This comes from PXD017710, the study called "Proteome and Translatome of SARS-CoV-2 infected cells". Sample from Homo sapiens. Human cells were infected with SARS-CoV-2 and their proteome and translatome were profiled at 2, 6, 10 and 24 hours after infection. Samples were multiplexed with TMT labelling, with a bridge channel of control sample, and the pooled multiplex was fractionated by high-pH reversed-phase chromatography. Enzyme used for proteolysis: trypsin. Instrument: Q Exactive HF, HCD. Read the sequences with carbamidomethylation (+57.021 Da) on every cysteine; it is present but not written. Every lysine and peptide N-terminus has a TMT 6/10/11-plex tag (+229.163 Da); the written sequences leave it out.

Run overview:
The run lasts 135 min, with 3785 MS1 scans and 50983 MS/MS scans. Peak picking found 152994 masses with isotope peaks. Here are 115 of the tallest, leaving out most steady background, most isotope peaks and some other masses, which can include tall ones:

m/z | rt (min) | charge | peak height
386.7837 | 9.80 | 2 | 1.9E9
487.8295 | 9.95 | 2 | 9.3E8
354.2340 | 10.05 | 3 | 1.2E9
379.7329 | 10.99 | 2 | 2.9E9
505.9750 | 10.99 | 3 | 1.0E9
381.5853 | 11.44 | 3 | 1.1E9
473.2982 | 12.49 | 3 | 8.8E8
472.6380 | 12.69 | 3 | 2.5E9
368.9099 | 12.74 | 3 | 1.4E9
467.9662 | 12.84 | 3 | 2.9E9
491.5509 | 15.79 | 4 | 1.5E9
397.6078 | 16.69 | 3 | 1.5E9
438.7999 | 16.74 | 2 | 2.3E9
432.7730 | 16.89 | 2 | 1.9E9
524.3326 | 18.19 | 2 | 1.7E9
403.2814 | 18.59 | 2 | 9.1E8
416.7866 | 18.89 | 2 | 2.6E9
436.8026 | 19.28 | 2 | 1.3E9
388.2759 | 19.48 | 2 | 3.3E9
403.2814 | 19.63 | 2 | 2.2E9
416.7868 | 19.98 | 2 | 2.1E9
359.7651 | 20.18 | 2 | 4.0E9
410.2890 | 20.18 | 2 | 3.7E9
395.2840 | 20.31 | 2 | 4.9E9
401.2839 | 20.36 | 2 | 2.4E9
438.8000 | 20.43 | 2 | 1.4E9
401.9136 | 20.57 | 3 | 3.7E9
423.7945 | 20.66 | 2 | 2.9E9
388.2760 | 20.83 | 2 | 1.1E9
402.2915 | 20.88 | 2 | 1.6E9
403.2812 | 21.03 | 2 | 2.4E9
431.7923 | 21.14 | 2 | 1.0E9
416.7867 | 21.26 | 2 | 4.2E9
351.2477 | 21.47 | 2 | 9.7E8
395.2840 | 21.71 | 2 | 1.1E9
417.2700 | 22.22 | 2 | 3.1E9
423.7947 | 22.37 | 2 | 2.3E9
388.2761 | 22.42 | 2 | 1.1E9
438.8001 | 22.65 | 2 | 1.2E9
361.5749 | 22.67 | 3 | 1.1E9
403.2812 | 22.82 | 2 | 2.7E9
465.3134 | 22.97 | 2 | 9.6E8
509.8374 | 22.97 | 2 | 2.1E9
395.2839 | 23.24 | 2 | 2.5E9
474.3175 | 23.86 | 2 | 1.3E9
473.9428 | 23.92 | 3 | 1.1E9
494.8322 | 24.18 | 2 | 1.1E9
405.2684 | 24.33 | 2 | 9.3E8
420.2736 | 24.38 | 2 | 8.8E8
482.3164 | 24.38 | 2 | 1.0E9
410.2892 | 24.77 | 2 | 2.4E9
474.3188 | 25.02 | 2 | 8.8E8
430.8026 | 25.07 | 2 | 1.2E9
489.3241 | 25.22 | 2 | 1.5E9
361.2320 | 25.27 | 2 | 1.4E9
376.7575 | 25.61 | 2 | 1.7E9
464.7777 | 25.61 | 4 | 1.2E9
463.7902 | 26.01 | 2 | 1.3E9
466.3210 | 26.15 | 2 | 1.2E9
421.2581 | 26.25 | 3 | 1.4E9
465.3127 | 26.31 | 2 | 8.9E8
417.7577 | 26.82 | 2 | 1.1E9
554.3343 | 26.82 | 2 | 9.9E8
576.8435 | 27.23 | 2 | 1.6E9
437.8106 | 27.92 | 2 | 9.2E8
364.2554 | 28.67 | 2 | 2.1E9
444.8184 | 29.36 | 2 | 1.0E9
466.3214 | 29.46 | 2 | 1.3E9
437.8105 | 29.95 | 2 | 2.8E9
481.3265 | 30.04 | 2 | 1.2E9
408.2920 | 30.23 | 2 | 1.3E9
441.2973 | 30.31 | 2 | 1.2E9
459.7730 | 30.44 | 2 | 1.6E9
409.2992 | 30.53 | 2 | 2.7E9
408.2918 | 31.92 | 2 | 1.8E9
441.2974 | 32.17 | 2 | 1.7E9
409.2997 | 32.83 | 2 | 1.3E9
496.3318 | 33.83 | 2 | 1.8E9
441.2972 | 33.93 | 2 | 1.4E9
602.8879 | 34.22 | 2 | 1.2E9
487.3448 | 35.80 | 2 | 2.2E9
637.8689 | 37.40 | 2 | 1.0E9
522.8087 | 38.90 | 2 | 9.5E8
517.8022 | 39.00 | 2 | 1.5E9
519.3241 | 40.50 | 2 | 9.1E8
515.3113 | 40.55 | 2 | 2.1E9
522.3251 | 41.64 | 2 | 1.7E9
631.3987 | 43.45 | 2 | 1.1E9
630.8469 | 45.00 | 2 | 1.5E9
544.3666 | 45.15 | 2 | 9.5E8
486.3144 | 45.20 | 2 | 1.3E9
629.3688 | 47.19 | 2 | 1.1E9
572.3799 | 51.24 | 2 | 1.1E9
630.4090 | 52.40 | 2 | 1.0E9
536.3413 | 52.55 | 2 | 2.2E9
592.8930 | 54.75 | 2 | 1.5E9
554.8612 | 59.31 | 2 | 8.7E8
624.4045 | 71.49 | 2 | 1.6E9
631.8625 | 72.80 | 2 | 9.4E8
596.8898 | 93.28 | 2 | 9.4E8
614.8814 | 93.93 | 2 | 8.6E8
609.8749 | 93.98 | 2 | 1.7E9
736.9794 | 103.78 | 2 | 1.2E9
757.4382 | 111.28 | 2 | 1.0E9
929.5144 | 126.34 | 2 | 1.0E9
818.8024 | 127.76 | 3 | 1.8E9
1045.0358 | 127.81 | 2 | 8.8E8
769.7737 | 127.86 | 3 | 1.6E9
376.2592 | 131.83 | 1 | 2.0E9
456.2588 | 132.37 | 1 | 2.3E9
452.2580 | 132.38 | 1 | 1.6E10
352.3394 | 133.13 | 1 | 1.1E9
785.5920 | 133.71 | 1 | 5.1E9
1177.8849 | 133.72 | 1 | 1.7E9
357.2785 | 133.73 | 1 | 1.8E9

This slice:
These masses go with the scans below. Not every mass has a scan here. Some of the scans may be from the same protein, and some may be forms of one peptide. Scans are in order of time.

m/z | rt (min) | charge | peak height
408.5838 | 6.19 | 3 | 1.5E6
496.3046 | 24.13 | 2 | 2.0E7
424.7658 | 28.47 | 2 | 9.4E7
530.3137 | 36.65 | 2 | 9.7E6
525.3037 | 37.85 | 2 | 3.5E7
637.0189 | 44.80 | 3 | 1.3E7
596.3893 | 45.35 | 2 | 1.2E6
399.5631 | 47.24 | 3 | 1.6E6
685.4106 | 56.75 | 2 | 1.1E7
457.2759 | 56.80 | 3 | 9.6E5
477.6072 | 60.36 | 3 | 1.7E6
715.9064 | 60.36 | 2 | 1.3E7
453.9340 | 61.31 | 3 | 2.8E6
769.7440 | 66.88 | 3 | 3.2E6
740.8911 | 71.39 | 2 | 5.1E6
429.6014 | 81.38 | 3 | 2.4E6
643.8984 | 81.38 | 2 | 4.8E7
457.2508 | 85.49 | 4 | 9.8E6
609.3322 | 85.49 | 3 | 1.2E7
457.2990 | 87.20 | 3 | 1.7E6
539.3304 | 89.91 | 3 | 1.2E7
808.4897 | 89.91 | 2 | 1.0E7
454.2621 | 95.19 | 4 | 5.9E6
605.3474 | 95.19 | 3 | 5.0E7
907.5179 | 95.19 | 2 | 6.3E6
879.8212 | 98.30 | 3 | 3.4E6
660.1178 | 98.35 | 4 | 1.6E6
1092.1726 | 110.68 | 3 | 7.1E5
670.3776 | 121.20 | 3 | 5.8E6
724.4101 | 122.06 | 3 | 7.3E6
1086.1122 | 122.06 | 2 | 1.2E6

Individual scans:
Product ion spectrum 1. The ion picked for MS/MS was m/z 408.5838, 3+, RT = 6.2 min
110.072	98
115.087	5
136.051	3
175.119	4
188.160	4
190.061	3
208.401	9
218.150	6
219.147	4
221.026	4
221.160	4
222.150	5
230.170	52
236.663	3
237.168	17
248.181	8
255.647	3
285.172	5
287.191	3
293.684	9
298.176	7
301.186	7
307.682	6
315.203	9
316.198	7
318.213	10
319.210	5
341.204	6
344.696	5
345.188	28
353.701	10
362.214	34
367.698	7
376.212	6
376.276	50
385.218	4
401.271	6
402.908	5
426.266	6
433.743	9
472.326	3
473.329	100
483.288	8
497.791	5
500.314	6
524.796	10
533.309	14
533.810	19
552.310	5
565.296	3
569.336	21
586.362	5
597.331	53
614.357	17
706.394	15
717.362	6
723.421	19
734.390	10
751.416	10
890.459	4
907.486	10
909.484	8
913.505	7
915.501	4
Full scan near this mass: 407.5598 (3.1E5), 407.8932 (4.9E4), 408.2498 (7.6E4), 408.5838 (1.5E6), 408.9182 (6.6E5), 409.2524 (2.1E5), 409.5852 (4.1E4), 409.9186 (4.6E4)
Matches: {"GRGNHPK": "99%"}
Source protein: DNA topoisomerase 1 (TOP1, P11387)
Identified fragments: {"376.276": "y(1) +K", "473.329": "y(2) +P", "237.168": "y(2)(2+)", "287.191": "b(1) +G", "222.150": "b(2)(2+) +R", "500.314": "b(3) +G", "614.357": "b(4) +N", "307.682": "b(4)(2+)", "751.416": "b(5) +H", "376.212": "b(5)(2+)", "426.266": "b(2)-NH3", "483.288": "b(3)-NH3", "597.331": "b(4)-NH3", "734.390": "b(5)-NH3", "367.698": "b(5)-NH3(2+)", "586.362": "a(4)", "723.421": "a(5)", "402.908": "p-NH3(3+)", "110.072": "Imm-H", "230.170": "tag ion"}

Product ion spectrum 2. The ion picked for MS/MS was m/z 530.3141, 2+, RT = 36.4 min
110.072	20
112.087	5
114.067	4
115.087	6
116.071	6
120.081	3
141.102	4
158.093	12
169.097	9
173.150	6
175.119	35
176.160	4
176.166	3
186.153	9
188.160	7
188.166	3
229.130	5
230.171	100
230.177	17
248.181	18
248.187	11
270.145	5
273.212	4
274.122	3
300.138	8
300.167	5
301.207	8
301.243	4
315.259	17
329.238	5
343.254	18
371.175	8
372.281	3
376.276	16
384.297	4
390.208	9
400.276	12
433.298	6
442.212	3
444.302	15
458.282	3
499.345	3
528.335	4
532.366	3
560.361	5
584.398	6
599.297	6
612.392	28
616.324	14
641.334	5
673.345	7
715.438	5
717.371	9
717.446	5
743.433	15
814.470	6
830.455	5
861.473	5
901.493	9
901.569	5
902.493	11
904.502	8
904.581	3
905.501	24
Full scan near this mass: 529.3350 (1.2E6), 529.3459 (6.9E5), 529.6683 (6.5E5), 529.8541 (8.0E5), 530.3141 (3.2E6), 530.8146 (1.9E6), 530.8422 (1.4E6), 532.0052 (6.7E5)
Matches: {"ITPAMAAR": "99%"}
Source protein: E3 ubiquitin-protein ligase HUWE1 (HUWE1, Q7Z6Z7)
Identified fragments: {"175.119": "y(1) +R", "616.324": "y(6)", "717.371": "y(7) +T", "343.254": "b(1) +I", "444.302": "b(2) +T", "612.392": "b(4) +PA", "743.433": "b(5) +M", "814.470": "b(6) +A", "158.093": "y(1)-NH3", "229.130": "y(2)-NH3", "300.167": "y(3)-NH3", "599.297": "y(6)-NH3", "315.259": "a(1)", "584.398": "a(4)", "715.438": "a(5)", "270.145": "internal TPA", "274.122": "internal AMA", "300.138": "internal PAM", "371.175": "internal PAMA", "442.212": "internal PAMAA", "112.087": "Imm-R-NH3", "230.171": "tag ion"}

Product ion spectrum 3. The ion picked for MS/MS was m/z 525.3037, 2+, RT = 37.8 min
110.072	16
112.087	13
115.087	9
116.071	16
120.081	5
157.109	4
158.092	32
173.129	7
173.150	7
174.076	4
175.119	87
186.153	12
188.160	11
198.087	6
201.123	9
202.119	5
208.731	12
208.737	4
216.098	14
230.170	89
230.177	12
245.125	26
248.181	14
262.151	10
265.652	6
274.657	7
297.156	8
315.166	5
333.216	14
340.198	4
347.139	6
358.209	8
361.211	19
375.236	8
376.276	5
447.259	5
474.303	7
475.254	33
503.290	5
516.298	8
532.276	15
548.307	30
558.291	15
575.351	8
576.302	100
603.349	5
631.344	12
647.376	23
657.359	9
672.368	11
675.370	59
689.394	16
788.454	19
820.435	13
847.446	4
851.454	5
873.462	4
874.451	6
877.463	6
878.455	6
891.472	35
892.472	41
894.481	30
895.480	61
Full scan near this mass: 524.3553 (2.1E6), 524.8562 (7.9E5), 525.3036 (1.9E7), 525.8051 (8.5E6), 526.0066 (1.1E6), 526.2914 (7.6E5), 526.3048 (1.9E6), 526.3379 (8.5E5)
Matches: {"MNTVLSR": "99%"}
Source protein: Signal peptidase complex subunit 3 (SPCS3, P61009)
Identified fragments: {"175.119": "y(1) +R", "262.151": "y(2) +S", "375.236": "y(3) +L", "474.303": "y(4) +V", "575.351": "y(5) +T", "689.394": "y(6) +N", "361.211": "b(1) +M", "475.254": "b(2) +N", "576.302": "b(3) +T", "675.370": "b(4) +V", "788.454": "b(5) +L", "157.109": "y(1)-H2O", "158.092": "y(1)-NH3", "245.125": "y(2)-NH3", "358.209": "y(3)-NH3", "672.368": "y(6)-NH3", "558.291": "b(3)-H2O", "657.359": "b(4)-H2O", "333.216": "a(1)", "447.259": "a(2)", "548.307": "a(3)", "647.376": "a(4)", "516.298": "p-H2O(2+)", "173.129": "internal TV-CO", "198.087": "internal NT-H2O", "201.123": "internal TV", "216.098": "internal NT", "297.156": "internal NTV-H2O", "315.166": "internal NTV", "112.087": "Imm-R-NH3", "230.170": "tag ion"}

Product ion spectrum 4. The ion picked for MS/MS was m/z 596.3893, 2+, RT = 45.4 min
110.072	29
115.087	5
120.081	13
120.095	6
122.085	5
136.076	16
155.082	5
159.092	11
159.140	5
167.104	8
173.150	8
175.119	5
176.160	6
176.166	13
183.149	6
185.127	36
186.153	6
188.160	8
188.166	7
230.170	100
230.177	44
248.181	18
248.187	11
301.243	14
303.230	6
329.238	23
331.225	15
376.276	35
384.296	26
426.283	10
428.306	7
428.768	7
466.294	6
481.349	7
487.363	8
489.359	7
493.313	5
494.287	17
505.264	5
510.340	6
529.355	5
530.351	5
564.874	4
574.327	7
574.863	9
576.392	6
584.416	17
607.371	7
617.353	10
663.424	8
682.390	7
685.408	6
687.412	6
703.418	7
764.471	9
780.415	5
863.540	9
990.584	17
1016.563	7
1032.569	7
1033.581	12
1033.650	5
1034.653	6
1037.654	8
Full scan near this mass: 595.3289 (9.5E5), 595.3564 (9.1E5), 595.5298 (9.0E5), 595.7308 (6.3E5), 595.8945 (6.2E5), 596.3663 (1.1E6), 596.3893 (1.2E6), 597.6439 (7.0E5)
Matches: {"VVTSSIK": "99%"}
Source protein: Transmembrane anterior posterior transformation protein 1 homolog (TAPT1, Q6NXT6)
Identified fragments: {"376.276": "y(1) +K", "489.359": "y(2) +I", "576.392": "y(3) +S", "663.424": "y(4) +S", "764.471": "y(5) +T", "863.540": "y(6) +V", "329.238": "b(1) +V", "428.306": "b(2) +V", "529.355": "b(3) +T", "703.418": "b(5) +SS", "685.408": "b(5)-H2O", "301.243": "a(1)", "230.170": "tag ion"}

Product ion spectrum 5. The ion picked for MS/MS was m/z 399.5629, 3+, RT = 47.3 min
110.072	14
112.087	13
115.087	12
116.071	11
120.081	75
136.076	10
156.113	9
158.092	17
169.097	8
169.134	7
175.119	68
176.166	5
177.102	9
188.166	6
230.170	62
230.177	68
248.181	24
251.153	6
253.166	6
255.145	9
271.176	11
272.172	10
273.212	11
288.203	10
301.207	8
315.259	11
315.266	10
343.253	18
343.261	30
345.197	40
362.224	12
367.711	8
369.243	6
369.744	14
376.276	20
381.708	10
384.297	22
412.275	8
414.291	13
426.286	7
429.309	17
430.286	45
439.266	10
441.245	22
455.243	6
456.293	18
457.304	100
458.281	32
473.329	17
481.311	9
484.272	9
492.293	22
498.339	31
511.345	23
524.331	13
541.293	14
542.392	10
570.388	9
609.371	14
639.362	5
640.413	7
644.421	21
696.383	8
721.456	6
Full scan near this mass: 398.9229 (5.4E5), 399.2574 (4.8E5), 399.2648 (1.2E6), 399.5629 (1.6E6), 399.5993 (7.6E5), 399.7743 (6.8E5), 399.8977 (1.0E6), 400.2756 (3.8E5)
Matches: {"DRGFGFIR": "99%"}
Source protein: Paraspeckle component 1 (PSPC1, Q8WXF1)
Identified fragments: {"175.119": "y(1) +R", "288.203": "y(2) +I", "492.293": "y(4) +GF", "639.362": "y(5) +F", "696.383": "y(6) +G", "345.197": "b(1) +D", "251.153": "b(2)(2+) +R", "381.708": "b(5)(2+) +GFG", "455.243": "b(6)(2+) +F", "158.092": "y(1)-NH3", "271.176": "y(2)-NH3", "484.272": "b(2)-NH3", "541.293": "b(3)-NH3", "112.087": "Imm-R-NH3", "120.081": "Imm-F", "230.170": "tag ion"}

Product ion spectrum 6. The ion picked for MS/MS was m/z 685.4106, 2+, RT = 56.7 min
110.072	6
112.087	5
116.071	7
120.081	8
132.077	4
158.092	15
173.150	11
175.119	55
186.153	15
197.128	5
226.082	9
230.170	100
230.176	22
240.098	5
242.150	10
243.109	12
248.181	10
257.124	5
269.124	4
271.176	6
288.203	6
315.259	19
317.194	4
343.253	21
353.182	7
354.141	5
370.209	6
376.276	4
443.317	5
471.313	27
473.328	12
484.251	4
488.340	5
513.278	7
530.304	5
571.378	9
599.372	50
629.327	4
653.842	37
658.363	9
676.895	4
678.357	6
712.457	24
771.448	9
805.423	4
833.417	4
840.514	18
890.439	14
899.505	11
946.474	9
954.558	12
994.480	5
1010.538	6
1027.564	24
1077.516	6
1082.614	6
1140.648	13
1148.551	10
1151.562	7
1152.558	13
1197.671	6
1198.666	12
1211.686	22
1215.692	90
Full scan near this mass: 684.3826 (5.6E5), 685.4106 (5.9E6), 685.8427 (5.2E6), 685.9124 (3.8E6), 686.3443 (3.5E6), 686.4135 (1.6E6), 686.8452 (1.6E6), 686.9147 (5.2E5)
Matches: {"LQQLQNQIR": "99%"}
Source protein: Palladin (PALLD, Q8WX93)
Identified fragments: {"175.119": "y(1) +R", "288.203": "y(2) +I", "530.304": "y(4) +NQ", "658.363": "y(5) +Q", "771.448": "y(6) +L", "899.505": "y(7) +Q", "1027.564": "y(8) +Q", "343.253": "b(1) +L", "471.313": "b(2) +Q", "599.372": "b(3) +Q", "712.457": "b(4) +L", "840.514": "b(5) +Q", "954.558": "b(6) +N", "1082.614": "b(7) +Q", "158.092": "y(1)-NH3", "271.176": "y(2)-NH3", "513.278": "y(4)-NH3", "1010.538": "y(8)-NH3", "315.259": "a(1)", "443.317": "a(2)", "571.378": "a(3)", "676.895": "p-NH3(2+)", "370.209": "internal QQL", "484.251": "internal QLQN", "112.087": "Imm-R-NH3", "230.170": "tag ion"}

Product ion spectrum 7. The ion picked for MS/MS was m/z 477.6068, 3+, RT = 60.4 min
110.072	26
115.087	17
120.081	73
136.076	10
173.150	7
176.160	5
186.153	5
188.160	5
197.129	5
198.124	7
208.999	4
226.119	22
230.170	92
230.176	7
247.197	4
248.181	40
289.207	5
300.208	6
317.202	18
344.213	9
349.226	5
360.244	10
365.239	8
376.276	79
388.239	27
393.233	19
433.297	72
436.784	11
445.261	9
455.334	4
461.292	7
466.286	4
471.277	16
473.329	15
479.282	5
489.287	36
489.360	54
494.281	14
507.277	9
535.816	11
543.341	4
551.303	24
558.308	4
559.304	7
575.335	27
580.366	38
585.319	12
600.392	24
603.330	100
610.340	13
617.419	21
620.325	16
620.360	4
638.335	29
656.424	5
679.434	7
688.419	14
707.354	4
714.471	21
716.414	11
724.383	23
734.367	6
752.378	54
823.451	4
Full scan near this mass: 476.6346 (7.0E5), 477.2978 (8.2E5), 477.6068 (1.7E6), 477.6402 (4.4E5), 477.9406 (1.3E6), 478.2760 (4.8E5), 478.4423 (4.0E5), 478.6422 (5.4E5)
Matches: {"YTGSNVFGK": "99%"}
Source protein: Inactive ubiquitin thioesterase OTULINL (OTULINL, Q9NUU6)
Identified fragments: {"376.276": "y(1) +K", "433.297": "y(2) +G", "580.366": "y(3) +F", "679.434": "y(4) +V", "393.233": "b(1) +Y", "494.281": "b(2) +T", "551.303": "b(3) +G", "638.335": "b(4) +S", "752.378": "b(5) +N", "620.325": "b(4)-H2O", "734.367": "b(5)-H2O", "365.239": "a(1)", "466.286": "a(2)", "610.340": "a(4)", "724.383": "a(5)", "120.081": "Imm-F", "136.076": "Imm-Y", "230.170": "tag ion"}

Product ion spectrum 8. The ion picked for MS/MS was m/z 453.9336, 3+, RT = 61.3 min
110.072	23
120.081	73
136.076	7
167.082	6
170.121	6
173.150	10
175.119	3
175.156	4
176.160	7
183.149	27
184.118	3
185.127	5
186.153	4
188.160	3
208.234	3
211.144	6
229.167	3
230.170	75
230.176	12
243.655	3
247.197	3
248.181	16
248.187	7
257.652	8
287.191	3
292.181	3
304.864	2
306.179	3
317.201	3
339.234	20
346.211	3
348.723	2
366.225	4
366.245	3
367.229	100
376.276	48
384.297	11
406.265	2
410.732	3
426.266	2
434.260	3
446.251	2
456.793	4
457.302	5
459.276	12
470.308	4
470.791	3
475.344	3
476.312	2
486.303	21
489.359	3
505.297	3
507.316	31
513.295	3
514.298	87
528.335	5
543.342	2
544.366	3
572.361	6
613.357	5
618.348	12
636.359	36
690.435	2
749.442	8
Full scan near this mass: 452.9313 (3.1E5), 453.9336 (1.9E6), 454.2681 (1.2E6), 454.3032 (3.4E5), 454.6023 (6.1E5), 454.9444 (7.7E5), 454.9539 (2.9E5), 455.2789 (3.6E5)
Matches: {"HFPIEMK": "99%"}
Source protein: Exonuclease 3'-5' domain-containing protein 2 (EXD2, Q9NVH0)
Identified fragments: {"376.276": "y(1) +K", "507.316": "y(2) +M", "636.359": "y(3) +E", "749.442": "y(4) +I", "367.229": "b(1) +H", "184.118": "b(1)(2+)", "514.298": "b(2) +F", "257.652": "b(2)(2+)", "306.179": "b(3)(2+) +P", "618.348": "y(3)-H2O", "339.234": "a(1)", "486.303": "a(2)", "183.149": "internal PI-CO", "211.144": "internal PI", "110.072": "Imm-H", "120.081": "Imm-F", "230.170": "tag ion"}

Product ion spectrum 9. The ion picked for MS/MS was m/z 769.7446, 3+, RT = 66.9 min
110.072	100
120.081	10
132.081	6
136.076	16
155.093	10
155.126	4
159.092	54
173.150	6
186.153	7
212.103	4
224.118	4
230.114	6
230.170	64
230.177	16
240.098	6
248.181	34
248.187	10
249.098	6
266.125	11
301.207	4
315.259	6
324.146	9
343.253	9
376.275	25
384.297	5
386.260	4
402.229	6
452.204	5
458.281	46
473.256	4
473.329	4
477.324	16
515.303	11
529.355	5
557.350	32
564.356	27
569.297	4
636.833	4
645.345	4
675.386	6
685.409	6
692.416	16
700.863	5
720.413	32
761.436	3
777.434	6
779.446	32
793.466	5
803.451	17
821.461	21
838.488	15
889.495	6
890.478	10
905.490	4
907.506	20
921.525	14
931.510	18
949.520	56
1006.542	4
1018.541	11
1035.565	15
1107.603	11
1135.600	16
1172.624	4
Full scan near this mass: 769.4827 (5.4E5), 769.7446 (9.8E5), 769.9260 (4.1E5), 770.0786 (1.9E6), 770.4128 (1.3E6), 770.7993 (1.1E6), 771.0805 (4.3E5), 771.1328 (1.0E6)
Matches: {"LDVYTQWHQQSQSTK": "99%"}
Source protein: Palladin (PALLD, Q8WX93)
Identified fragments: {"376.275": "y(1) +K", "477.324": "y(2) +T", "564.356": "y(3) +S", "692.416": "y(4) +Q", "779.446": "y(5) +S", "907.506": "y(6) +Q", "1035.565": "y(7) +Q", "1172.624": "y(8) +H", "343.253": "b(1) +L", "458.281": "b(2) +D", "557.350": "b(3) +V", "720.413": "b(4) +Y", "821.461": "b(5) +T", "949.520": "b(6) +Q", "1135.600": "b(7) +W", "636.833": "b(8)(2+) +H", "700.863": "b(9)(2+) +Q", "675.386": "y(4)-NH3", "761.436": "y(5)-H2O", "889.495": "y(6)-H2O", "890.478": "y(6)-NH3", "1018.541": "y(7)-NH3", "803.451": "b(5)-H2O", "931.510": "b(6)-H2O", "315.259": "a(1)", "529.355": "a(3)", "793.466": "a(5)", "921.525": "a(6)", "1107.603": "a(7)", "212.103": "internal TQ-H2O", "230.114": "internal TQ", "266.125": "internal HQ", "324.146": "internal WH", "452.204": "internal QWH", "110.072": "Imm-H", "136.076": "Imm-Y", "159.092": "Imm-W", "230.170": "tag ion"}

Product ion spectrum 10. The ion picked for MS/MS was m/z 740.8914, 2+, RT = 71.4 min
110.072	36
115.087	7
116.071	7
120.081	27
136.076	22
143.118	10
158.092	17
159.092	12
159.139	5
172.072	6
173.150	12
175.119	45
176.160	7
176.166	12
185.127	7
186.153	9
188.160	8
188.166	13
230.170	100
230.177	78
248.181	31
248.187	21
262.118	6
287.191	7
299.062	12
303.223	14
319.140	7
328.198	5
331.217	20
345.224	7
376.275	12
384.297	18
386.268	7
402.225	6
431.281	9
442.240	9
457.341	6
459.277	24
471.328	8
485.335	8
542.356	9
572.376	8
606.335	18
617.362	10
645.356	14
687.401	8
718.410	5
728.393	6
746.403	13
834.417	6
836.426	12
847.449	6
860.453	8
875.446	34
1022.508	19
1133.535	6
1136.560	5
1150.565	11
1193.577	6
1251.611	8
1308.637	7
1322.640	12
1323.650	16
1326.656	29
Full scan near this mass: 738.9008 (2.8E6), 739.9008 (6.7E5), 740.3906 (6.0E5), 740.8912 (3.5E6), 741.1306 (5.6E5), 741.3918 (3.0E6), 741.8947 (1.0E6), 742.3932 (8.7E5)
Matches: {"TQWTEFNGIR": "99%"}
Source protein: Inactive ubiquitin thioesterase OTULINL (OTULINL, Q9NUU6)
Identified fragments: {"175.119": "y(1) +R", "345.224": "y(3) +GI", "606.335": "y(5) +FN", "836.426": "y(7) +TE", "1150.565": "y(9) +QW", "331.217": "b(1) +T", "459.277": "b(2) +Q", "645.356": "b(3) +W", "746.403": "b(4) +T", "875.446": "b(5) +E", "1022.508": "b(6) +F", "1136.560": "b(7) +N", "1193.577": "b(8) +G", "158.092": "y(1)-NH3", "328.198": "y(3)-NH3", "442.240": "y(4)-NH3", "1133.535": "y(9)-NH3", "728.393": "b(4)-H2O", "303.223": "a(1)", "431.281": "a(2)", "617.362": "a(3)", "718.410": "a(4)", "847.449": "a(5)", "319.140": "internal FNG", "120.081": "Imm-F", "159.092": "Imm-W", "230.170": "tag ion"}

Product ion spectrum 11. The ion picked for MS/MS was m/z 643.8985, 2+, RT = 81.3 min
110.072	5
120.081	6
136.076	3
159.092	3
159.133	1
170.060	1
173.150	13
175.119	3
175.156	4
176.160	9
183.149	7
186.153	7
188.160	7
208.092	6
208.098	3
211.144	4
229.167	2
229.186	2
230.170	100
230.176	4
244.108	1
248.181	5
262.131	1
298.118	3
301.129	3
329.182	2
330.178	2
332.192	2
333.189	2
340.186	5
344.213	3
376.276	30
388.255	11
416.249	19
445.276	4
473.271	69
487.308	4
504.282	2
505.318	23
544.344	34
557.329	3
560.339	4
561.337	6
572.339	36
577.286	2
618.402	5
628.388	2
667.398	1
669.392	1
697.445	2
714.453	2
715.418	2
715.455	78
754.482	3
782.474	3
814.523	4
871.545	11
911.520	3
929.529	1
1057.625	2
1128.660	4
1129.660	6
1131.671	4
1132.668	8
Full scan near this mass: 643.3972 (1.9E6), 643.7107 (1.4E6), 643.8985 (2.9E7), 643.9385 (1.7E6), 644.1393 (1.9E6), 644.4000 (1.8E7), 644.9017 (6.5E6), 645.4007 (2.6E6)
Matches: {"WGVPIEK": "99%"}
Source protein: DNA topoisomerase 1 (TOP1, P11387)
Identified fragments: {"376.276": "y(1) +K", "505.318": "y(2) +E", "618.402": "y(3) +I", "715.455": "y(4) +P", "814.523": "y(5) +V", "871.545": "y(6) +G", "416.249": "b(1) +W", "473.271": "b(2) +G", "572.339": "b(3) +V", "669.392": "b(4) +P", "782.474": "b(5) +I", "911.520": "b(6) +E", "487.308": "y(2)-H2O", "697.445": "y(4)-H2O", "388.255": "a(1)", "445.276": "a(2)", "544.344": "a(3)", "754.482": "a(5)", "183.149": "internal PI-CO", "211.144": "internal PI", "340.186": "internal PIE", "159.092": "Imm-W", "230.170": "tag ion"}

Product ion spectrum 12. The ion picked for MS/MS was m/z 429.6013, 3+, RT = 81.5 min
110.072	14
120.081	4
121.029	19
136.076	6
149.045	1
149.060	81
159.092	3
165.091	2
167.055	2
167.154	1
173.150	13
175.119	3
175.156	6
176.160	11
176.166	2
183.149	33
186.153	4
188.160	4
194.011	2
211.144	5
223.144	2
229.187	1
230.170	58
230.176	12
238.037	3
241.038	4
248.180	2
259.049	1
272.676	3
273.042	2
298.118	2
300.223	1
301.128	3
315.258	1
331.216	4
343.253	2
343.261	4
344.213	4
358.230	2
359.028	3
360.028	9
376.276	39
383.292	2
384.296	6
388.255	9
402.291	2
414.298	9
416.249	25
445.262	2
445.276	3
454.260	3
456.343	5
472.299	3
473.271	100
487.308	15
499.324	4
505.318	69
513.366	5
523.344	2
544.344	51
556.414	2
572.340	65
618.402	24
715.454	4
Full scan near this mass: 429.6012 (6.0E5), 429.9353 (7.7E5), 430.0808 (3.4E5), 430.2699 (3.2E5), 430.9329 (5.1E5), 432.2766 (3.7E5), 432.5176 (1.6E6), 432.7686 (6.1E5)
Same neutral mass as scan 11, at another charge and at about the same time. The peaks in common include scan 11's b(1), b(2), b(3), y(1), y(2), y(3) and y(4).
Matches: {"WGVPIEK": "98%"}
Source protein: DNA topoisomerase 1 (TOP1, P11387)
Identified fragments: {"376.276": "y(1) +K", "505.318": "y(2) +E", "618.402": "y(3) +I", "715.454": "y(4) +P", "358.230": "y(4)(2+)", "416.249": "b(1) +W", "473.271": "b(2) +G", "572.340": "b(3) +V", "487.308": "y(2)-H2O", "388.255": "a(1)", "445.276": "a(2)", "544.344": "a(3)", "183.149": "internal PI-CO", "211.144": "internal PI", "159.092": "Imm-W", "230.170": "tag ion"}

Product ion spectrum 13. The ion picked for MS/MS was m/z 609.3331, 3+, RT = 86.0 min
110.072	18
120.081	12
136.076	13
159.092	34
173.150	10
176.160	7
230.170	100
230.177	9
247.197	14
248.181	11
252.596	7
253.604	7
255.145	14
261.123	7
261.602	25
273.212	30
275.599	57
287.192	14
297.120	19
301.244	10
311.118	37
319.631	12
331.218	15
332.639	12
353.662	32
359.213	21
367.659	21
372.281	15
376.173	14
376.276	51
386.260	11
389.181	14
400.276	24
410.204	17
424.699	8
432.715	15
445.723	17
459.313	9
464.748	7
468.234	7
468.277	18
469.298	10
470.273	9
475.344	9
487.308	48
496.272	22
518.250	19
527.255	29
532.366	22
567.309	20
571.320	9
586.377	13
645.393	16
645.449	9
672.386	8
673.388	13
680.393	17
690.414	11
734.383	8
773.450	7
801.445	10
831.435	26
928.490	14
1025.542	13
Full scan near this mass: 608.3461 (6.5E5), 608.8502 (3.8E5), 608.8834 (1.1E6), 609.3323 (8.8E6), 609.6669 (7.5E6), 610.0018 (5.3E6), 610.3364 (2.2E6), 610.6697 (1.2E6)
Matches: {"GLSWQPPPYTPTPR": "99%"}
Source protein: E3 ubiquitin-protein ligase HUWE1 (HUWE1, Q7Z6Z7)
Identified fragments: {"470.273": "y(4)", "571.320": "y(5) +T", "734.383": "y(6) +Y", "831.435": "y(7) +P", "928.490": "y(8) +P", "464.748": "y(8)(2+)", "1025.542": "y(9) +P", "287.192": "b(1) +G", "400.276": "b(2) +L", "487.308": "b(3) +S", "673.388": "b(4) +W", "801.445": "b(5) +Q", "255.145": "y(2)-NH3", "469.298": "b(3)-H2O", "372.281": "a(2)", "459.313": "a(3)", "645.393": "a(4)", "773.450": "a(5)", "136.076": "Imm-Y", "159.092": "Imm-W", "230.170": "tag ion"}

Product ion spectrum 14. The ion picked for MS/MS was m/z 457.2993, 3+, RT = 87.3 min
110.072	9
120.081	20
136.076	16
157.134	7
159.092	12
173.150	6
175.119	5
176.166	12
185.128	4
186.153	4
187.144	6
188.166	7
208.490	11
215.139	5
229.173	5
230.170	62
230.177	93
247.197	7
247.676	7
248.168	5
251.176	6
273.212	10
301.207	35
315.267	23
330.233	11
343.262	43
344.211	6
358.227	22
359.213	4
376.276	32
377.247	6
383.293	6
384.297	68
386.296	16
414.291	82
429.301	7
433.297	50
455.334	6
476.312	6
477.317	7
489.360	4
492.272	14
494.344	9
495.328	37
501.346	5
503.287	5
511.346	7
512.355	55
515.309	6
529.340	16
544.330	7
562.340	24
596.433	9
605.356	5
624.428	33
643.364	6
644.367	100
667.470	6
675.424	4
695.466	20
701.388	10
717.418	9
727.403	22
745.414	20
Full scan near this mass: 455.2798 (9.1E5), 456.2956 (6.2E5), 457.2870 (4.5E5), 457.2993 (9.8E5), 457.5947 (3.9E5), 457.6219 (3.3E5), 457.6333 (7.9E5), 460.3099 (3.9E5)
Matches: {"AIPLALEGK": "99%"}
Source protein: Probable ATP-dependent RNA helicase DDX56 (DDX56, Q9NY93)
Identified fragments: {"376.276": "y(1) +K", "433.297": "y(2) +G", "562.340": "y(3) +E", "675.424": "y(4) +L", "301.207": "b(1) +A", "414.291": "b(2) +I", "511.346": "b(3) +P", "624.428": "b(4) +L", "695.466": "b(5) +A", "544.330": "y(3)-H2O", "273.212": "a(1)", "386.296": "a(2)", "596.433": "a(4)", "667.470": "a(5)", "230.170": "tag ion"}

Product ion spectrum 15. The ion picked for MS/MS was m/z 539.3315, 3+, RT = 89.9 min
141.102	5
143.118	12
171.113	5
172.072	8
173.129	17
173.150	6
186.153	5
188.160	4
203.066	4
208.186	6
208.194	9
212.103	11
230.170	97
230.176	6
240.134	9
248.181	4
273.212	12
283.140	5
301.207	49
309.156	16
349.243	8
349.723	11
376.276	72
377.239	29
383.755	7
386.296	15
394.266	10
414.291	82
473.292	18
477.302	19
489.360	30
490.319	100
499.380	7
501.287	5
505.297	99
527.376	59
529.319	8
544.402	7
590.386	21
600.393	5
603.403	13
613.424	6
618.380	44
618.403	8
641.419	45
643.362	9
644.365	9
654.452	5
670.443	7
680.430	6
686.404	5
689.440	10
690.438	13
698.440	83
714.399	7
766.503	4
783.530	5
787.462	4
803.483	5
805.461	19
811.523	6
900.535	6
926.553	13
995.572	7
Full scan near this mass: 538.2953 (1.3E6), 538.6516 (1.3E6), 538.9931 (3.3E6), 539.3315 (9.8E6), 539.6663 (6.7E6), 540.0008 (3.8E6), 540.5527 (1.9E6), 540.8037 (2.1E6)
Matches: {"AILNGIDSINK": "99%"}
Source protein: Structural maintenance of chromosomes protein 3 (SMC3, Q9UQE7)
Identified fragments: {"376.276": "y(1) +K", "490.319": "y(2) +N", "603.403": "y(3) +I", "690.438": "y(4) +S", "805.461": "y(5) +D", "301.207": "b(1) +A", "414.291": "b(2) +I", "527.376": "b(3) +L", "641.419": "b(4) +N", "698.440": "b(5) +G", "811.523": "b(6) +I", "926.553": "b(7) +D", "473.292": "y(2)-NH3", "900.535": "y(6)-H2O", "680.430": "b(5)-H2O", "995.572": "b(8)-H2O", "273.212": "a(1)", "386.296": "a(2)", "499.380": "a(3)", "613.424": "a(4)", "670.443": "a(5)", "783.530": "a(6)", "143.118": "internal GI-CO", "171.113": "internal GI", "172.072": "internal NG", "203.066": "internal DS", "230.170": "tag ion"}
Likely interfering peptide: FQIPPNAELK, 3+, precursor 538.99. Ions: y(2) 489.360, b(2) 505.297, b(3) 618.380, y(3) 618.403, y(4) 689.440, y(5) 803.483

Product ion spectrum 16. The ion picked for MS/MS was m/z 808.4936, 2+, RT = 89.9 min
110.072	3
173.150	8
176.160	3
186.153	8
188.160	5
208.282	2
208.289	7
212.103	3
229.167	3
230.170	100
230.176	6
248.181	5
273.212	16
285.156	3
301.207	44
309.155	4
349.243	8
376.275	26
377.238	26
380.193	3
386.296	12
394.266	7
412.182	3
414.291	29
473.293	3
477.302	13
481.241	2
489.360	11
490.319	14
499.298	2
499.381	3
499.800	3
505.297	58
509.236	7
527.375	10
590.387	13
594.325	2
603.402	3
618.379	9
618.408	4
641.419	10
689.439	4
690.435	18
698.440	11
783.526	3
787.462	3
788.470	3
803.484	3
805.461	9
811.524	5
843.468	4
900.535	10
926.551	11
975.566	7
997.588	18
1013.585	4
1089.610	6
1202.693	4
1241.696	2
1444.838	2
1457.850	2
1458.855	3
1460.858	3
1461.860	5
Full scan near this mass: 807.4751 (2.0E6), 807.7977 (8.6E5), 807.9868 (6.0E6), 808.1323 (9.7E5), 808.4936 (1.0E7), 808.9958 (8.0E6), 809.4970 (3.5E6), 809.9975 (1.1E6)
The same neutral mass as scan 15, at another charge and at about the same time. Shared peaks include scan 15's b(5), b(6), b(7), y(1), y(2), y(3), y(4) and y(5).
Matches: {"AILNGIDSINK": "99%"}
Source protein: Structural maintenance of chromosomes protein 3 (SMC3, Q9UQE7)
Identified fragments: {"376.275": "y(1) +K", "490.319": "y(2) +N", "603.402": "y(3) +I", "690.435": "y(4) +S", "805.461": "y(5) +D", "975.566": "y(7) +GI", "1089.610": "y(8) +N", "1202.693": "y(9) +L", "301.207": "b(1) +A", "414.291": "b(2) +I", "527.375": "b(3) +L", "641.419": "b(4) +N", "698.440": "b(5) +G", "811.524": "b(6) +I", "926.551": "b(7) +D", "1013.585": "b(8) +S", "473.293": "y(2)-NH3", "900.535": "y(6)-H2O", "273.212": "a(1)", "386.296": "a(2)", "499.381": "a(3)", "783.526": "a(6)", "285.156": "internal LNG", "230.170": "tag ion"}
Likely interfering peptide: FQIPPNAELK, 2+, precursor 807.99. Ions: y(2) 489.360, b(2) 505.297, b(3) 618.379, y(4) 689.439, y(5) 803.484, y(7) 997.588

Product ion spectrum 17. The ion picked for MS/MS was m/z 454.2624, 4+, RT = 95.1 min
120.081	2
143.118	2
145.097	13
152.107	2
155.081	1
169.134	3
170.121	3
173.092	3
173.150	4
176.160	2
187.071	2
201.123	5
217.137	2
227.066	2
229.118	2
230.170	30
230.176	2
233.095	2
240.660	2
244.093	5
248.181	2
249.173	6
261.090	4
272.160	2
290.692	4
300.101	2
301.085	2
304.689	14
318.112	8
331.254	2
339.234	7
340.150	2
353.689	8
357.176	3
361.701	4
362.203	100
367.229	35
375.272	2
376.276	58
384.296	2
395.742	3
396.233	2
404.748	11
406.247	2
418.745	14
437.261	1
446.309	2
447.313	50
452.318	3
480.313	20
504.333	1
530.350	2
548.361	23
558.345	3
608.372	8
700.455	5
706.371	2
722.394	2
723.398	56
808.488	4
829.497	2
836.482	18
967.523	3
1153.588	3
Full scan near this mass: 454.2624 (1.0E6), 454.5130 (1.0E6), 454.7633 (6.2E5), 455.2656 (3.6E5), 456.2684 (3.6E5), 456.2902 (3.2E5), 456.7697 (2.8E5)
Matches: {"HLQDLMEGLTAK": "99%"}
Source protein: DNA topoisomerase 1 (TOP1, P11387)
Identified fragments: {"376.276": "y(1) +K", "447.313": "y(2) +A", "548.361": "y(3) +T", "367.229": "b(1) +H", "480.313": "b(2) +L", "240.660": "b(2)(2+)", "608.372": "b(3) +Q", "304.689": "b(3)(2+)", "723.398": "b(4) +D", "362.203": "b(4)(2+)", "836.482": "b(5) +L", "418.745": "b(5)(2+)", "967.523": "b(6) +M", "1153.588": "b(8) +EG", "530.350": "y(3)-H2O", "700.455": "y(5)-H2O", "829.497": "y(6)-H2O", "706.371": "b(4)-NH3", "353.689": "b(4)-NH3(2+)", "339.234": "a(1)", "452.318": "a(2)", "808.488": "a(5)", "145.097": "internal TA-CO", "155.081": "internal TA-H2O", "173.092": "internal TA", "187.071": "internal EG", "201.123": "internal DL-CO", "229.118": "internal DL", "233.095": "internal ME-CO", "244.093": "internal QD", "261.090": "internal ME", "272.160": "internal GLT", "300.101": "internal MEG-H2O", "318.112": "internal MEG", "357.176": "internal LQD", "230.170": "tag ion"}

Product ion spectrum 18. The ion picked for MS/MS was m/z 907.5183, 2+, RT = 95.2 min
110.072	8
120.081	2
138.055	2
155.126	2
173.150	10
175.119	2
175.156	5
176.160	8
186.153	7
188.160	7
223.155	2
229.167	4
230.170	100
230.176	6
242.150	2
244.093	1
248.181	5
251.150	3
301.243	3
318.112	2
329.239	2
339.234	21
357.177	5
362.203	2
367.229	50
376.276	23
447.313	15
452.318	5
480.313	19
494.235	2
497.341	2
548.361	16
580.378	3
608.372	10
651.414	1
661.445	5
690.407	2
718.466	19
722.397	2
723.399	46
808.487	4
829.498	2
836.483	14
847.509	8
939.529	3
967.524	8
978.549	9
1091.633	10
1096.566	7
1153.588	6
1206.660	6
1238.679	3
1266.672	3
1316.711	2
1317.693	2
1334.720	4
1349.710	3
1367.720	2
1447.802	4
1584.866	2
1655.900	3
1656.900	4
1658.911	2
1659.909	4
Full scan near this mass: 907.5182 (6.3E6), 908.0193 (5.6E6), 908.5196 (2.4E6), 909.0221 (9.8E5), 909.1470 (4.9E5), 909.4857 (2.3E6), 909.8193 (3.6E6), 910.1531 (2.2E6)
The same neutral mass as scan 17, at another charge and at about the same time. The peaks in common include that scan's b(3), b(4), b(5), b(6), b(8), y(1), y(2) and y(3).
Matches: {"HLQDLMEGLTAK": "99%"}
Source protein: DNA topoisomerase 1 (TOP1, P11387)
Identified fragments: {"376.276": "y(1) +K", "447.313": "y(2) +A", "548.361": "y(3) +T", "661.445": "y(4) +L", "718.466": "y(5) +G", "847.509": "y(6) +E", "978.549": "y(7) +M", "1091.633": "y(8) +L", "1206.660": "y(9) +D", "1334.720": "y(10) +Q", "1447.802": "y(11) +L", "367.229": "b(1) +H", "480.313": "b(2) +L", "608.372": "b(3) +Q", "723.399": "b(4) +D", "836.483": "b(5) +L", "967.524": "b(6) +M", "1096.566": "b(7) +E", "1153.588": "b(8) +G", "1266.672": "b(9) +L", "1367.720": "b(10) +T", "829.498": "y(6)-H2O", "1316.711": "y(10)-H2O", "1317.693": "y(10)-NH3", "1349.710": "b(10)-H2O", "339.234": "a(1)", "452.318": "a(2)", "580.378": "a(3)", "808.487": "a(5)", "939.529": "a(6)", "1238.679": "a(9)", "242.150": "internal LQ", "244.093": "internal QD", "318.112": "internal MEG", "357.177": "internal LQD", "110.072": "Imm-H", "230.170": "tag ion"}

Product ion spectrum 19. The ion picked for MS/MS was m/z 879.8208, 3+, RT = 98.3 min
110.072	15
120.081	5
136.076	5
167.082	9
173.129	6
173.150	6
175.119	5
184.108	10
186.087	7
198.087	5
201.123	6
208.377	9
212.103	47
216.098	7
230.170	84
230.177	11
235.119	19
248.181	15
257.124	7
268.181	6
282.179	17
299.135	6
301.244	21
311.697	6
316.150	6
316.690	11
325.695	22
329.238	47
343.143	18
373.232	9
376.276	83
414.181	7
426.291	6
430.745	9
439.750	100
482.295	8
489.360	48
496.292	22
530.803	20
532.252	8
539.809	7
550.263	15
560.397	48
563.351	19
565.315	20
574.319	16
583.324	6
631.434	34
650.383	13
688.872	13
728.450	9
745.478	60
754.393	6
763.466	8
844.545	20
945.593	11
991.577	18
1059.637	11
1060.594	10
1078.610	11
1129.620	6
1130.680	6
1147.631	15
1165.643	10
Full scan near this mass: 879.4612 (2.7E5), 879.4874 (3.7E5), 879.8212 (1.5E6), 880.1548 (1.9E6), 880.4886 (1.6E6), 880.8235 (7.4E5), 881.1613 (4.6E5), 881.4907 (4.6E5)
Matches: {"VPHSLDLSSPNMANTVNAALK": "99%"}
Source protein: E3 ubiquitin-protein ligase HUWE1 (HUWE1, Q7Z6Z7)
Identified fragments: {"376.276": "y(1) +K", "489.360": "y(2) +L", "560.397": "y(3) +A", "631.434": "y(4) +A", "745.478": "y(5) +N", "844.545": "y(6) +V", "945.593": "y(7) +T", "1059.637": "y(8) +N", "1130.680": "y(9) +A", "329.238": "b(1) +V", "426.291": "b(2) +P", "563.351": "b(3) +H", "282.179": "b(3)(2+)", "650.383": "b(4) +S", "325.695": "b(4)(2+)", "763.466": "b(5) +L", "439.750": "b(6)(2+) +D", "991.577": "b(7) +L", "496.292": "b(7)(2+)", "1078.610": "b(8) +S", "539.809": "b(8)(2+)", "1165.643": "b(9) +S", "583.324": "b(9)(2+)", "688.872": "b(11)(2+) +PN", "754.393": "b(12)(2+) +M", "728.450": "y(5)-NH3", "316.690": "b(4)-H2O(2+)", "373.232": "b(5)-H2O(2+)", "430.745": "b(6)-H2O(2+)", "1060.594": "b(8)-H2O", "530.803": "b(8)-H2O(2+)", "1147.631": "b(9)-H2O", "574.319": "b(9)-H2O(2+)", "301.244": "a(1)", "173.129": "internal SL-CO", "184.108": "internal PN-CO", "186.087": "internal AN", "198.087": "internal NT-H2O", "201.123": "internal SL", "212.103": "internal PN", "216.098": "internal NT", "235.119": "internal PH", "257.124": "internal NAA", "299.135": "internal SPN", "316.150": "internal SLD", "343.143": "internal PNM", "414.181": "internal PNMA", "550.263": "internal PHSLD", "110.072": "Imm-H", "230.170": "tag ion"}

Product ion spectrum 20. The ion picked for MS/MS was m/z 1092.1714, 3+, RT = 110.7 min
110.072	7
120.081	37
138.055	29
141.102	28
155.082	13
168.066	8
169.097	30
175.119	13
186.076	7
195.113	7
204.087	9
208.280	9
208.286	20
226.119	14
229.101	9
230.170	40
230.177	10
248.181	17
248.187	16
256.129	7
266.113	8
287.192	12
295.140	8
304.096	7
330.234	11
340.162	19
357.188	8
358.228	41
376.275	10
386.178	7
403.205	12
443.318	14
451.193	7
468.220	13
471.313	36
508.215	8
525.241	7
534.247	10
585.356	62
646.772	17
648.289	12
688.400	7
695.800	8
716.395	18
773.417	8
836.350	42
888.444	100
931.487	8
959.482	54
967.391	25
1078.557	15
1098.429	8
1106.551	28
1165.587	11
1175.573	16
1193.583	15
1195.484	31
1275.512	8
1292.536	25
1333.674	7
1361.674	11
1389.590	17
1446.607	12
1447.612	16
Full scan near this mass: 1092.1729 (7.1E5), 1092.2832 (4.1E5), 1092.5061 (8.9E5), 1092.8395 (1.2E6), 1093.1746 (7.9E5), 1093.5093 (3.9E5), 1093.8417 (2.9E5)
Matches: {"GAINMGDAFSPAPAGNQGPPPMMGMNMNNR": "99%"}
Source protein: Paraspeckle component 1 (PSPC1, Q8WXF1)
Identified fragments: {"175.119": "y(1) +R", "403.205": "y(3) +NN", "534.247": "y(4) +M", "648.289": "y(5) +N", "836.350": "y(7) +GM", "967.391": "y(8) +M", "1098.429": "y(9) +M", "1195.484": "y(10) +P", "1292.536": "y(11) +P", "646.772": "y(11)(2+)", "1389.590": "y(12) +P", "1446.607": "y(13) +G", "287.192": "b(1) +G", "358.228": "b(2) +A", "471.313": "b(3) +I", "585.356": "b(4) +N", "716.395": "b(5) +M", "773.417": "b(6) +G", "888.444": "b(7) +D", "959.482": "b(8) +A", "1106.551": "b(9) +F", "1193.583": "b(10) +S", "1361.674": "b(12) +PA", "386.178": "y(3)-NH3", "1275.512": "y(11)-NH3", "1175.573": "b(10)-H2O", "330.234": "a(2)", "443.318": "a(3)", "688.400": "a(5)", "931.487": "a(8)", "1078.557": "a(9)", "1165.587": "a(10)", "1333.674": "a(12)", "141.102": "internal PA-CO", "155.082": "internal GP", "169.097": "internal PA", "195.113": "internal PP", "226.119": "internal PAG", "229.101": "internal PM", "256.129": "internal SPA", "304.096": "internal MGD", "340.162": "internal PAGN", "468.220": "internal PAGNQ", "525.241": "internal PAGNQG", "120.081": "Imm-F", "230.170": "tag ion", "1447.612": "y(13) isotope"}

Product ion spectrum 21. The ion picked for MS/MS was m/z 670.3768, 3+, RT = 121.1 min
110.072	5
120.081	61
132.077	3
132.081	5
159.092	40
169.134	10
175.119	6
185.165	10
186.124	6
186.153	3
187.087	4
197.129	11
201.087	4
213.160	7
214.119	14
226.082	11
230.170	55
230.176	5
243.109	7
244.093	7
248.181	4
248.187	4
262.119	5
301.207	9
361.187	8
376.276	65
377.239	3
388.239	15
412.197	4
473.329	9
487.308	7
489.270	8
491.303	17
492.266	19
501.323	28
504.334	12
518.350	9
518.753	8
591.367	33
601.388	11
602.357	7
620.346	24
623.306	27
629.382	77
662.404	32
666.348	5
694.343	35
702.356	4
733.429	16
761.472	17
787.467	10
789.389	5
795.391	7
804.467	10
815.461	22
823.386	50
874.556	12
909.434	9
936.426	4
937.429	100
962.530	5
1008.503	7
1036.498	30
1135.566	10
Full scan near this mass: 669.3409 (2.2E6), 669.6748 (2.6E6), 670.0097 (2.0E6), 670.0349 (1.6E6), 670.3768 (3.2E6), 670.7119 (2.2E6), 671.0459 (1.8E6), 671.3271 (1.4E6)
Matches: {"FDMAENVVIVASQK": "99%"}
Source protein: E3 ubiquitin-protein ligase HUWE1 (HUWE1, Q7Z6Z7)
Identified fragments: {"376.276": "y(1) +K", "504.334": "y(2) +Q", "591.367": "y(3) +S", "662.404": "y(4) +A", "761.472": "y(5) +V", "874.556": "y(6) +I", "377.239": "b(1) +F", "492.266": "b(2) +D", "623.306": "b(3) +M", "694.343": "b(4) +A", "823.386": "b(5) +E", "937.429": "b(6) +N", "1036.498": "b(7) +V", "1135.566": "b(8) +V", "666.348": "a(4)", "795.391": "a(5)", "909.434": "a(6)", "1008.503": "a(7)", "185.165": "internal VI-CO", "186.124": "internal NV-CO", "201.087": "internal AE", "213.160": "internal VI", "214.119": "internal NV", "226.082": "internal EN-H2O", "244.093": "internal EN", "120.081": "Imm-F", "230.170": "tag ion"}

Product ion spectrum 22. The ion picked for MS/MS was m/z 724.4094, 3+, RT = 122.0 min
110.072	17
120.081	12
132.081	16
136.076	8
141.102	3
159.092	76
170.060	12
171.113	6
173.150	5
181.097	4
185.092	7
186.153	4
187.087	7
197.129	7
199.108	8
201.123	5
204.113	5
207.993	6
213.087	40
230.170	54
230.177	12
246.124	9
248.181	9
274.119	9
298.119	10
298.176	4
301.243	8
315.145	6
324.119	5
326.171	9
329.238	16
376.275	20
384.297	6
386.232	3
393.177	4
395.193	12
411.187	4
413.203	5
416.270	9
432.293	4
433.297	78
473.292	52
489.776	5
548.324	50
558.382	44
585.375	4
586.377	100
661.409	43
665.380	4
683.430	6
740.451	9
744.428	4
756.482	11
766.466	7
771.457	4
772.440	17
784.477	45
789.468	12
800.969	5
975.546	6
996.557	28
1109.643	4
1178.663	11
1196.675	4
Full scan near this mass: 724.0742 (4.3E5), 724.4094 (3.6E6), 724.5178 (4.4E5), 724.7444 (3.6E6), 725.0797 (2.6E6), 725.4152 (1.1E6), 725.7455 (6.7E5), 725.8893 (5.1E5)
Matches: {"VSGLPTPDLSWQLDGK": "99%"}
Source protein: Palladin (PALLD, Q8WX93)
Identified fragments: {"376.275": "y(1) +K", "433.297": "y(2) +G", "548.324": "y(3) +D", "661.409": "y(4) +L", "789.468": "y(5) +Q", "975.546": "y(6) +W", "329.238": "b(1) +V", "416.270": "b(2) +S", "473.292": "b(3) +G", "586.377": "b(4) +L", "683.430": "b(5) +P", "784.477": "b(6) +T", "996.557": "b(8) +PD", "1109.643": "b(9) +L", "1196.675": "b(10) +S", "771.457": "y(5)-H2O", "772.440": "y(5)-NH3", "386.232": "y(5)-H2O(2+)", "766.466": "b(6)-H2O", "1178.663": "b(10)-H2O", "301.243": "a(1)", "558.382": "a(4)", "756.482": "a(6)", "171.113": "internal GL", "181.097": "internal PT-H2O", "185.092": "internal PD-CO", "199.108": "internal PT", "201.123": "internal LS", "213.087": "internal PD", "246.124": "internal SW-CO", "274.119": "internal SW", "315.145": "internal WQ", "326.171": "internal PDL", "411.187": "internal PTPD", "413.203": "internal PDLS", "159.092": "Imm-W", "230.170": "tag ion"}

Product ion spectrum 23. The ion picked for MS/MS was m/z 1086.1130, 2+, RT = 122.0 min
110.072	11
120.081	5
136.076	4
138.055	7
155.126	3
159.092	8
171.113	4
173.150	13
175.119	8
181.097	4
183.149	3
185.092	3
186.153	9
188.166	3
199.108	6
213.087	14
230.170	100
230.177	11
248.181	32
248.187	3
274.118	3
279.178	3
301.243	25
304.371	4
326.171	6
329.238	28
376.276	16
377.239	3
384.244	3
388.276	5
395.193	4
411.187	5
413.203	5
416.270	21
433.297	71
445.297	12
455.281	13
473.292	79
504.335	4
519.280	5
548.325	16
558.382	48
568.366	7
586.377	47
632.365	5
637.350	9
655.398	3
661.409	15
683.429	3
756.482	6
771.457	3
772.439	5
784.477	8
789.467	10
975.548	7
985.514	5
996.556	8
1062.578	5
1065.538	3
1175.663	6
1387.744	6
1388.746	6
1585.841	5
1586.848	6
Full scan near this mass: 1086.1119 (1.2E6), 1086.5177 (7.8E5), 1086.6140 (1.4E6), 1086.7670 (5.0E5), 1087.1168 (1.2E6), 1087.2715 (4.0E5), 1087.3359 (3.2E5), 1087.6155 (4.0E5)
The same neutral mass as scan 22, at another charge and at about the same time. The peaks in common include that scan's b(6), b(8), y(1), y(2), y(3), y(4), y(5) and y(6).
Matches: {"VSGLPTPDLSWQLDGK": "99%"}
Source protein: Palladin (PALLD, Q8WX93)
Identified fragments: {"376.276": "y(1) +K", "433.297": "y(2) +G", "548.325": "y(3) +D", "661.409": "y(4) +L", "789.467": "y(5) +Q", "975.548": "y(6) +W", "1062.578": "y(7) +S", "1175.663": "y(8) +L", "1387.744": "y(10) +PD", "1585.841": "y(12) +PT", "329.238": "b(1) +V", "416.270": "b(2) +S", "473.292": "b(3) +G", "586.377": "b(4) +L", "683.429": "b(5) +P", "784.477": "b(6) +T", "996.556": "b(8) +PD", "771.457": "y(5)-H2O", "772.439": "y(5)-NH3", "455.281": "b(3)-H2O", "568.366": "b(4)-H2O", "301.243": "a(1)", "388.276": "a(2)", "445.297": "a(3)", "558.382": "a(4)", "756.482": "a(6)", "171.113": "internal GL", "181.097": "internal PT-H2O", "185.092": "internal PD-CO", "199.108": "internal PT", "213.087": "internal PD", "274.118": "internal SW", "326.171": "internal PDL", "411.187": "internal PTPD", "413.203": "internal PDLS", "159.092": "Imm-W", "230.170": "tag ion", "1388.746": "y(10) isotope", "1586.848": "y(12) isotope"}

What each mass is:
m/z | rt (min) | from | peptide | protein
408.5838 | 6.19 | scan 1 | GRGNHPK | TOP1
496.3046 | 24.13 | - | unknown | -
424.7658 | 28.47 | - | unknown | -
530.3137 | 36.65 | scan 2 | ITPAMAAR | HUWE1
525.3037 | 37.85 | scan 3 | MNTVLSR | SPCS3
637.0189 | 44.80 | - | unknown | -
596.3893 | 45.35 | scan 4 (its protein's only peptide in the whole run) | VVTSSIK | TAPT1 (rests on one peptide)
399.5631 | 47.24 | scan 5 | DRGFGFIR | PSPC1
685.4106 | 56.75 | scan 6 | LQQLQNQIR | PALLD
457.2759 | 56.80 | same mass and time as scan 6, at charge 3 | LQQLQNQIR | PALLD
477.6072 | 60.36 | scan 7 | YTGSNVFGK | OTULINL
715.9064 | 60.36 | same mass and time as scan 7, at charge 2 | YTGSNVFGK | OTULINL
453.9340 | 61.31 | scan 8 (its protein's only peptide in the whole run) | HFPIEMK | EXD2 (rests on one peptide)
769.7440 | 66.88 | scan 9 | LDVYTQWHQQSQSTK | PALLD
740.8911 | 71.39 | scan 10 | TQWTEFNGIR | OTULINL
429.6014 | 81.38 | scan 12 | WGVPIEK | TOP1
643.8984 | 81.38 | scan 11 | WGVPIEK | TOP1
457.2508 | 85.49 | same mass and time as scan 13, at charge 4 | GLSWQPPPYTPTPR | HUWE1
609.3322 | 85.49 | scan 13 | GLSWQPPPYTPTPR | HUWE1
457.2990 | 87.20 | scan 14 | AIPLALEGK | DDX56
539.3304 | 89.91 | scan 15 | AILNGIDSINK | SMC3
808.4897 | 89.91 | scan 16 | AILNGIDSINK | SMC3
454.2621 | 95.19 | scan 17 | HLQDLMEGLTAK | TOP1
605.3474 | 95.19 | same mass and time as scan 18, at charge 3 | HLQDLMEGLTAK | TOP1
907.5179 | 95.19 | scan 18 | HLQDLMEGLTAK | TOP1
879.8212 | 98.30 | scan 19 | VPHSLDLSSPNMANTVNAALK | HUWE1
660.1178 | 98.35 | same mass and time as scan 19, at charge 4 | VPHSLDLSSPNMANTVNAALK | HUWE1
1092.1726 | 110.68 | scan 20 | GAINMGDAFSPAPAGNQGPPPMMGMNMNNR | PSPC1
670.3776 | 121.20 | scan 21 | FDMAENVVIVASQK | HUWE1
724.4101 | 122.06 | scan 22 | VSGLPTPDLSWQLDGK | PALLD
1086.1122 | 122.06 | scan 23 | VSGLPTPDLSWQLDGK | PALLD

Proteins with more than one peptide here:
- Scans 1, 11, 12, 17 and 18: 3 peptides of DNA topoisomerase 1 (TOP1, P11387). These scans cover residues 363-369, 576-587 and 736-742 of its 765 residues.
- Scans 2, 13, 19 and 21: 4 peptides of E3 ubiquitin-protein ligase HUWE1 (HUWE1, Q7Z6Z7). These scans cover residues 1038-1045, 1112-1125, 2228-2248 and 3684-3697 of its 4374 residues.
- Scans 5 and 20: 2 peptides of Paraspeckle component 1 (PSPC1, Q8WXF1). These scans cover residues 116-123 and 400-429 of its 523 residues.
- Scans 6, 9, 22 and 23: 3 peptides of Palladin (PALLD, Q8WX93). These scans cover residues 660-668, 1158-1173 and 1323-1337 of its 1383 residues.
- Scans 7 and 10: 2 peptides of Inactive ubiquitin thioesterase OTULINL (OTULINL, Q9NUU6). These scans cover residues 190-198 and 208-217 of its 356 residues.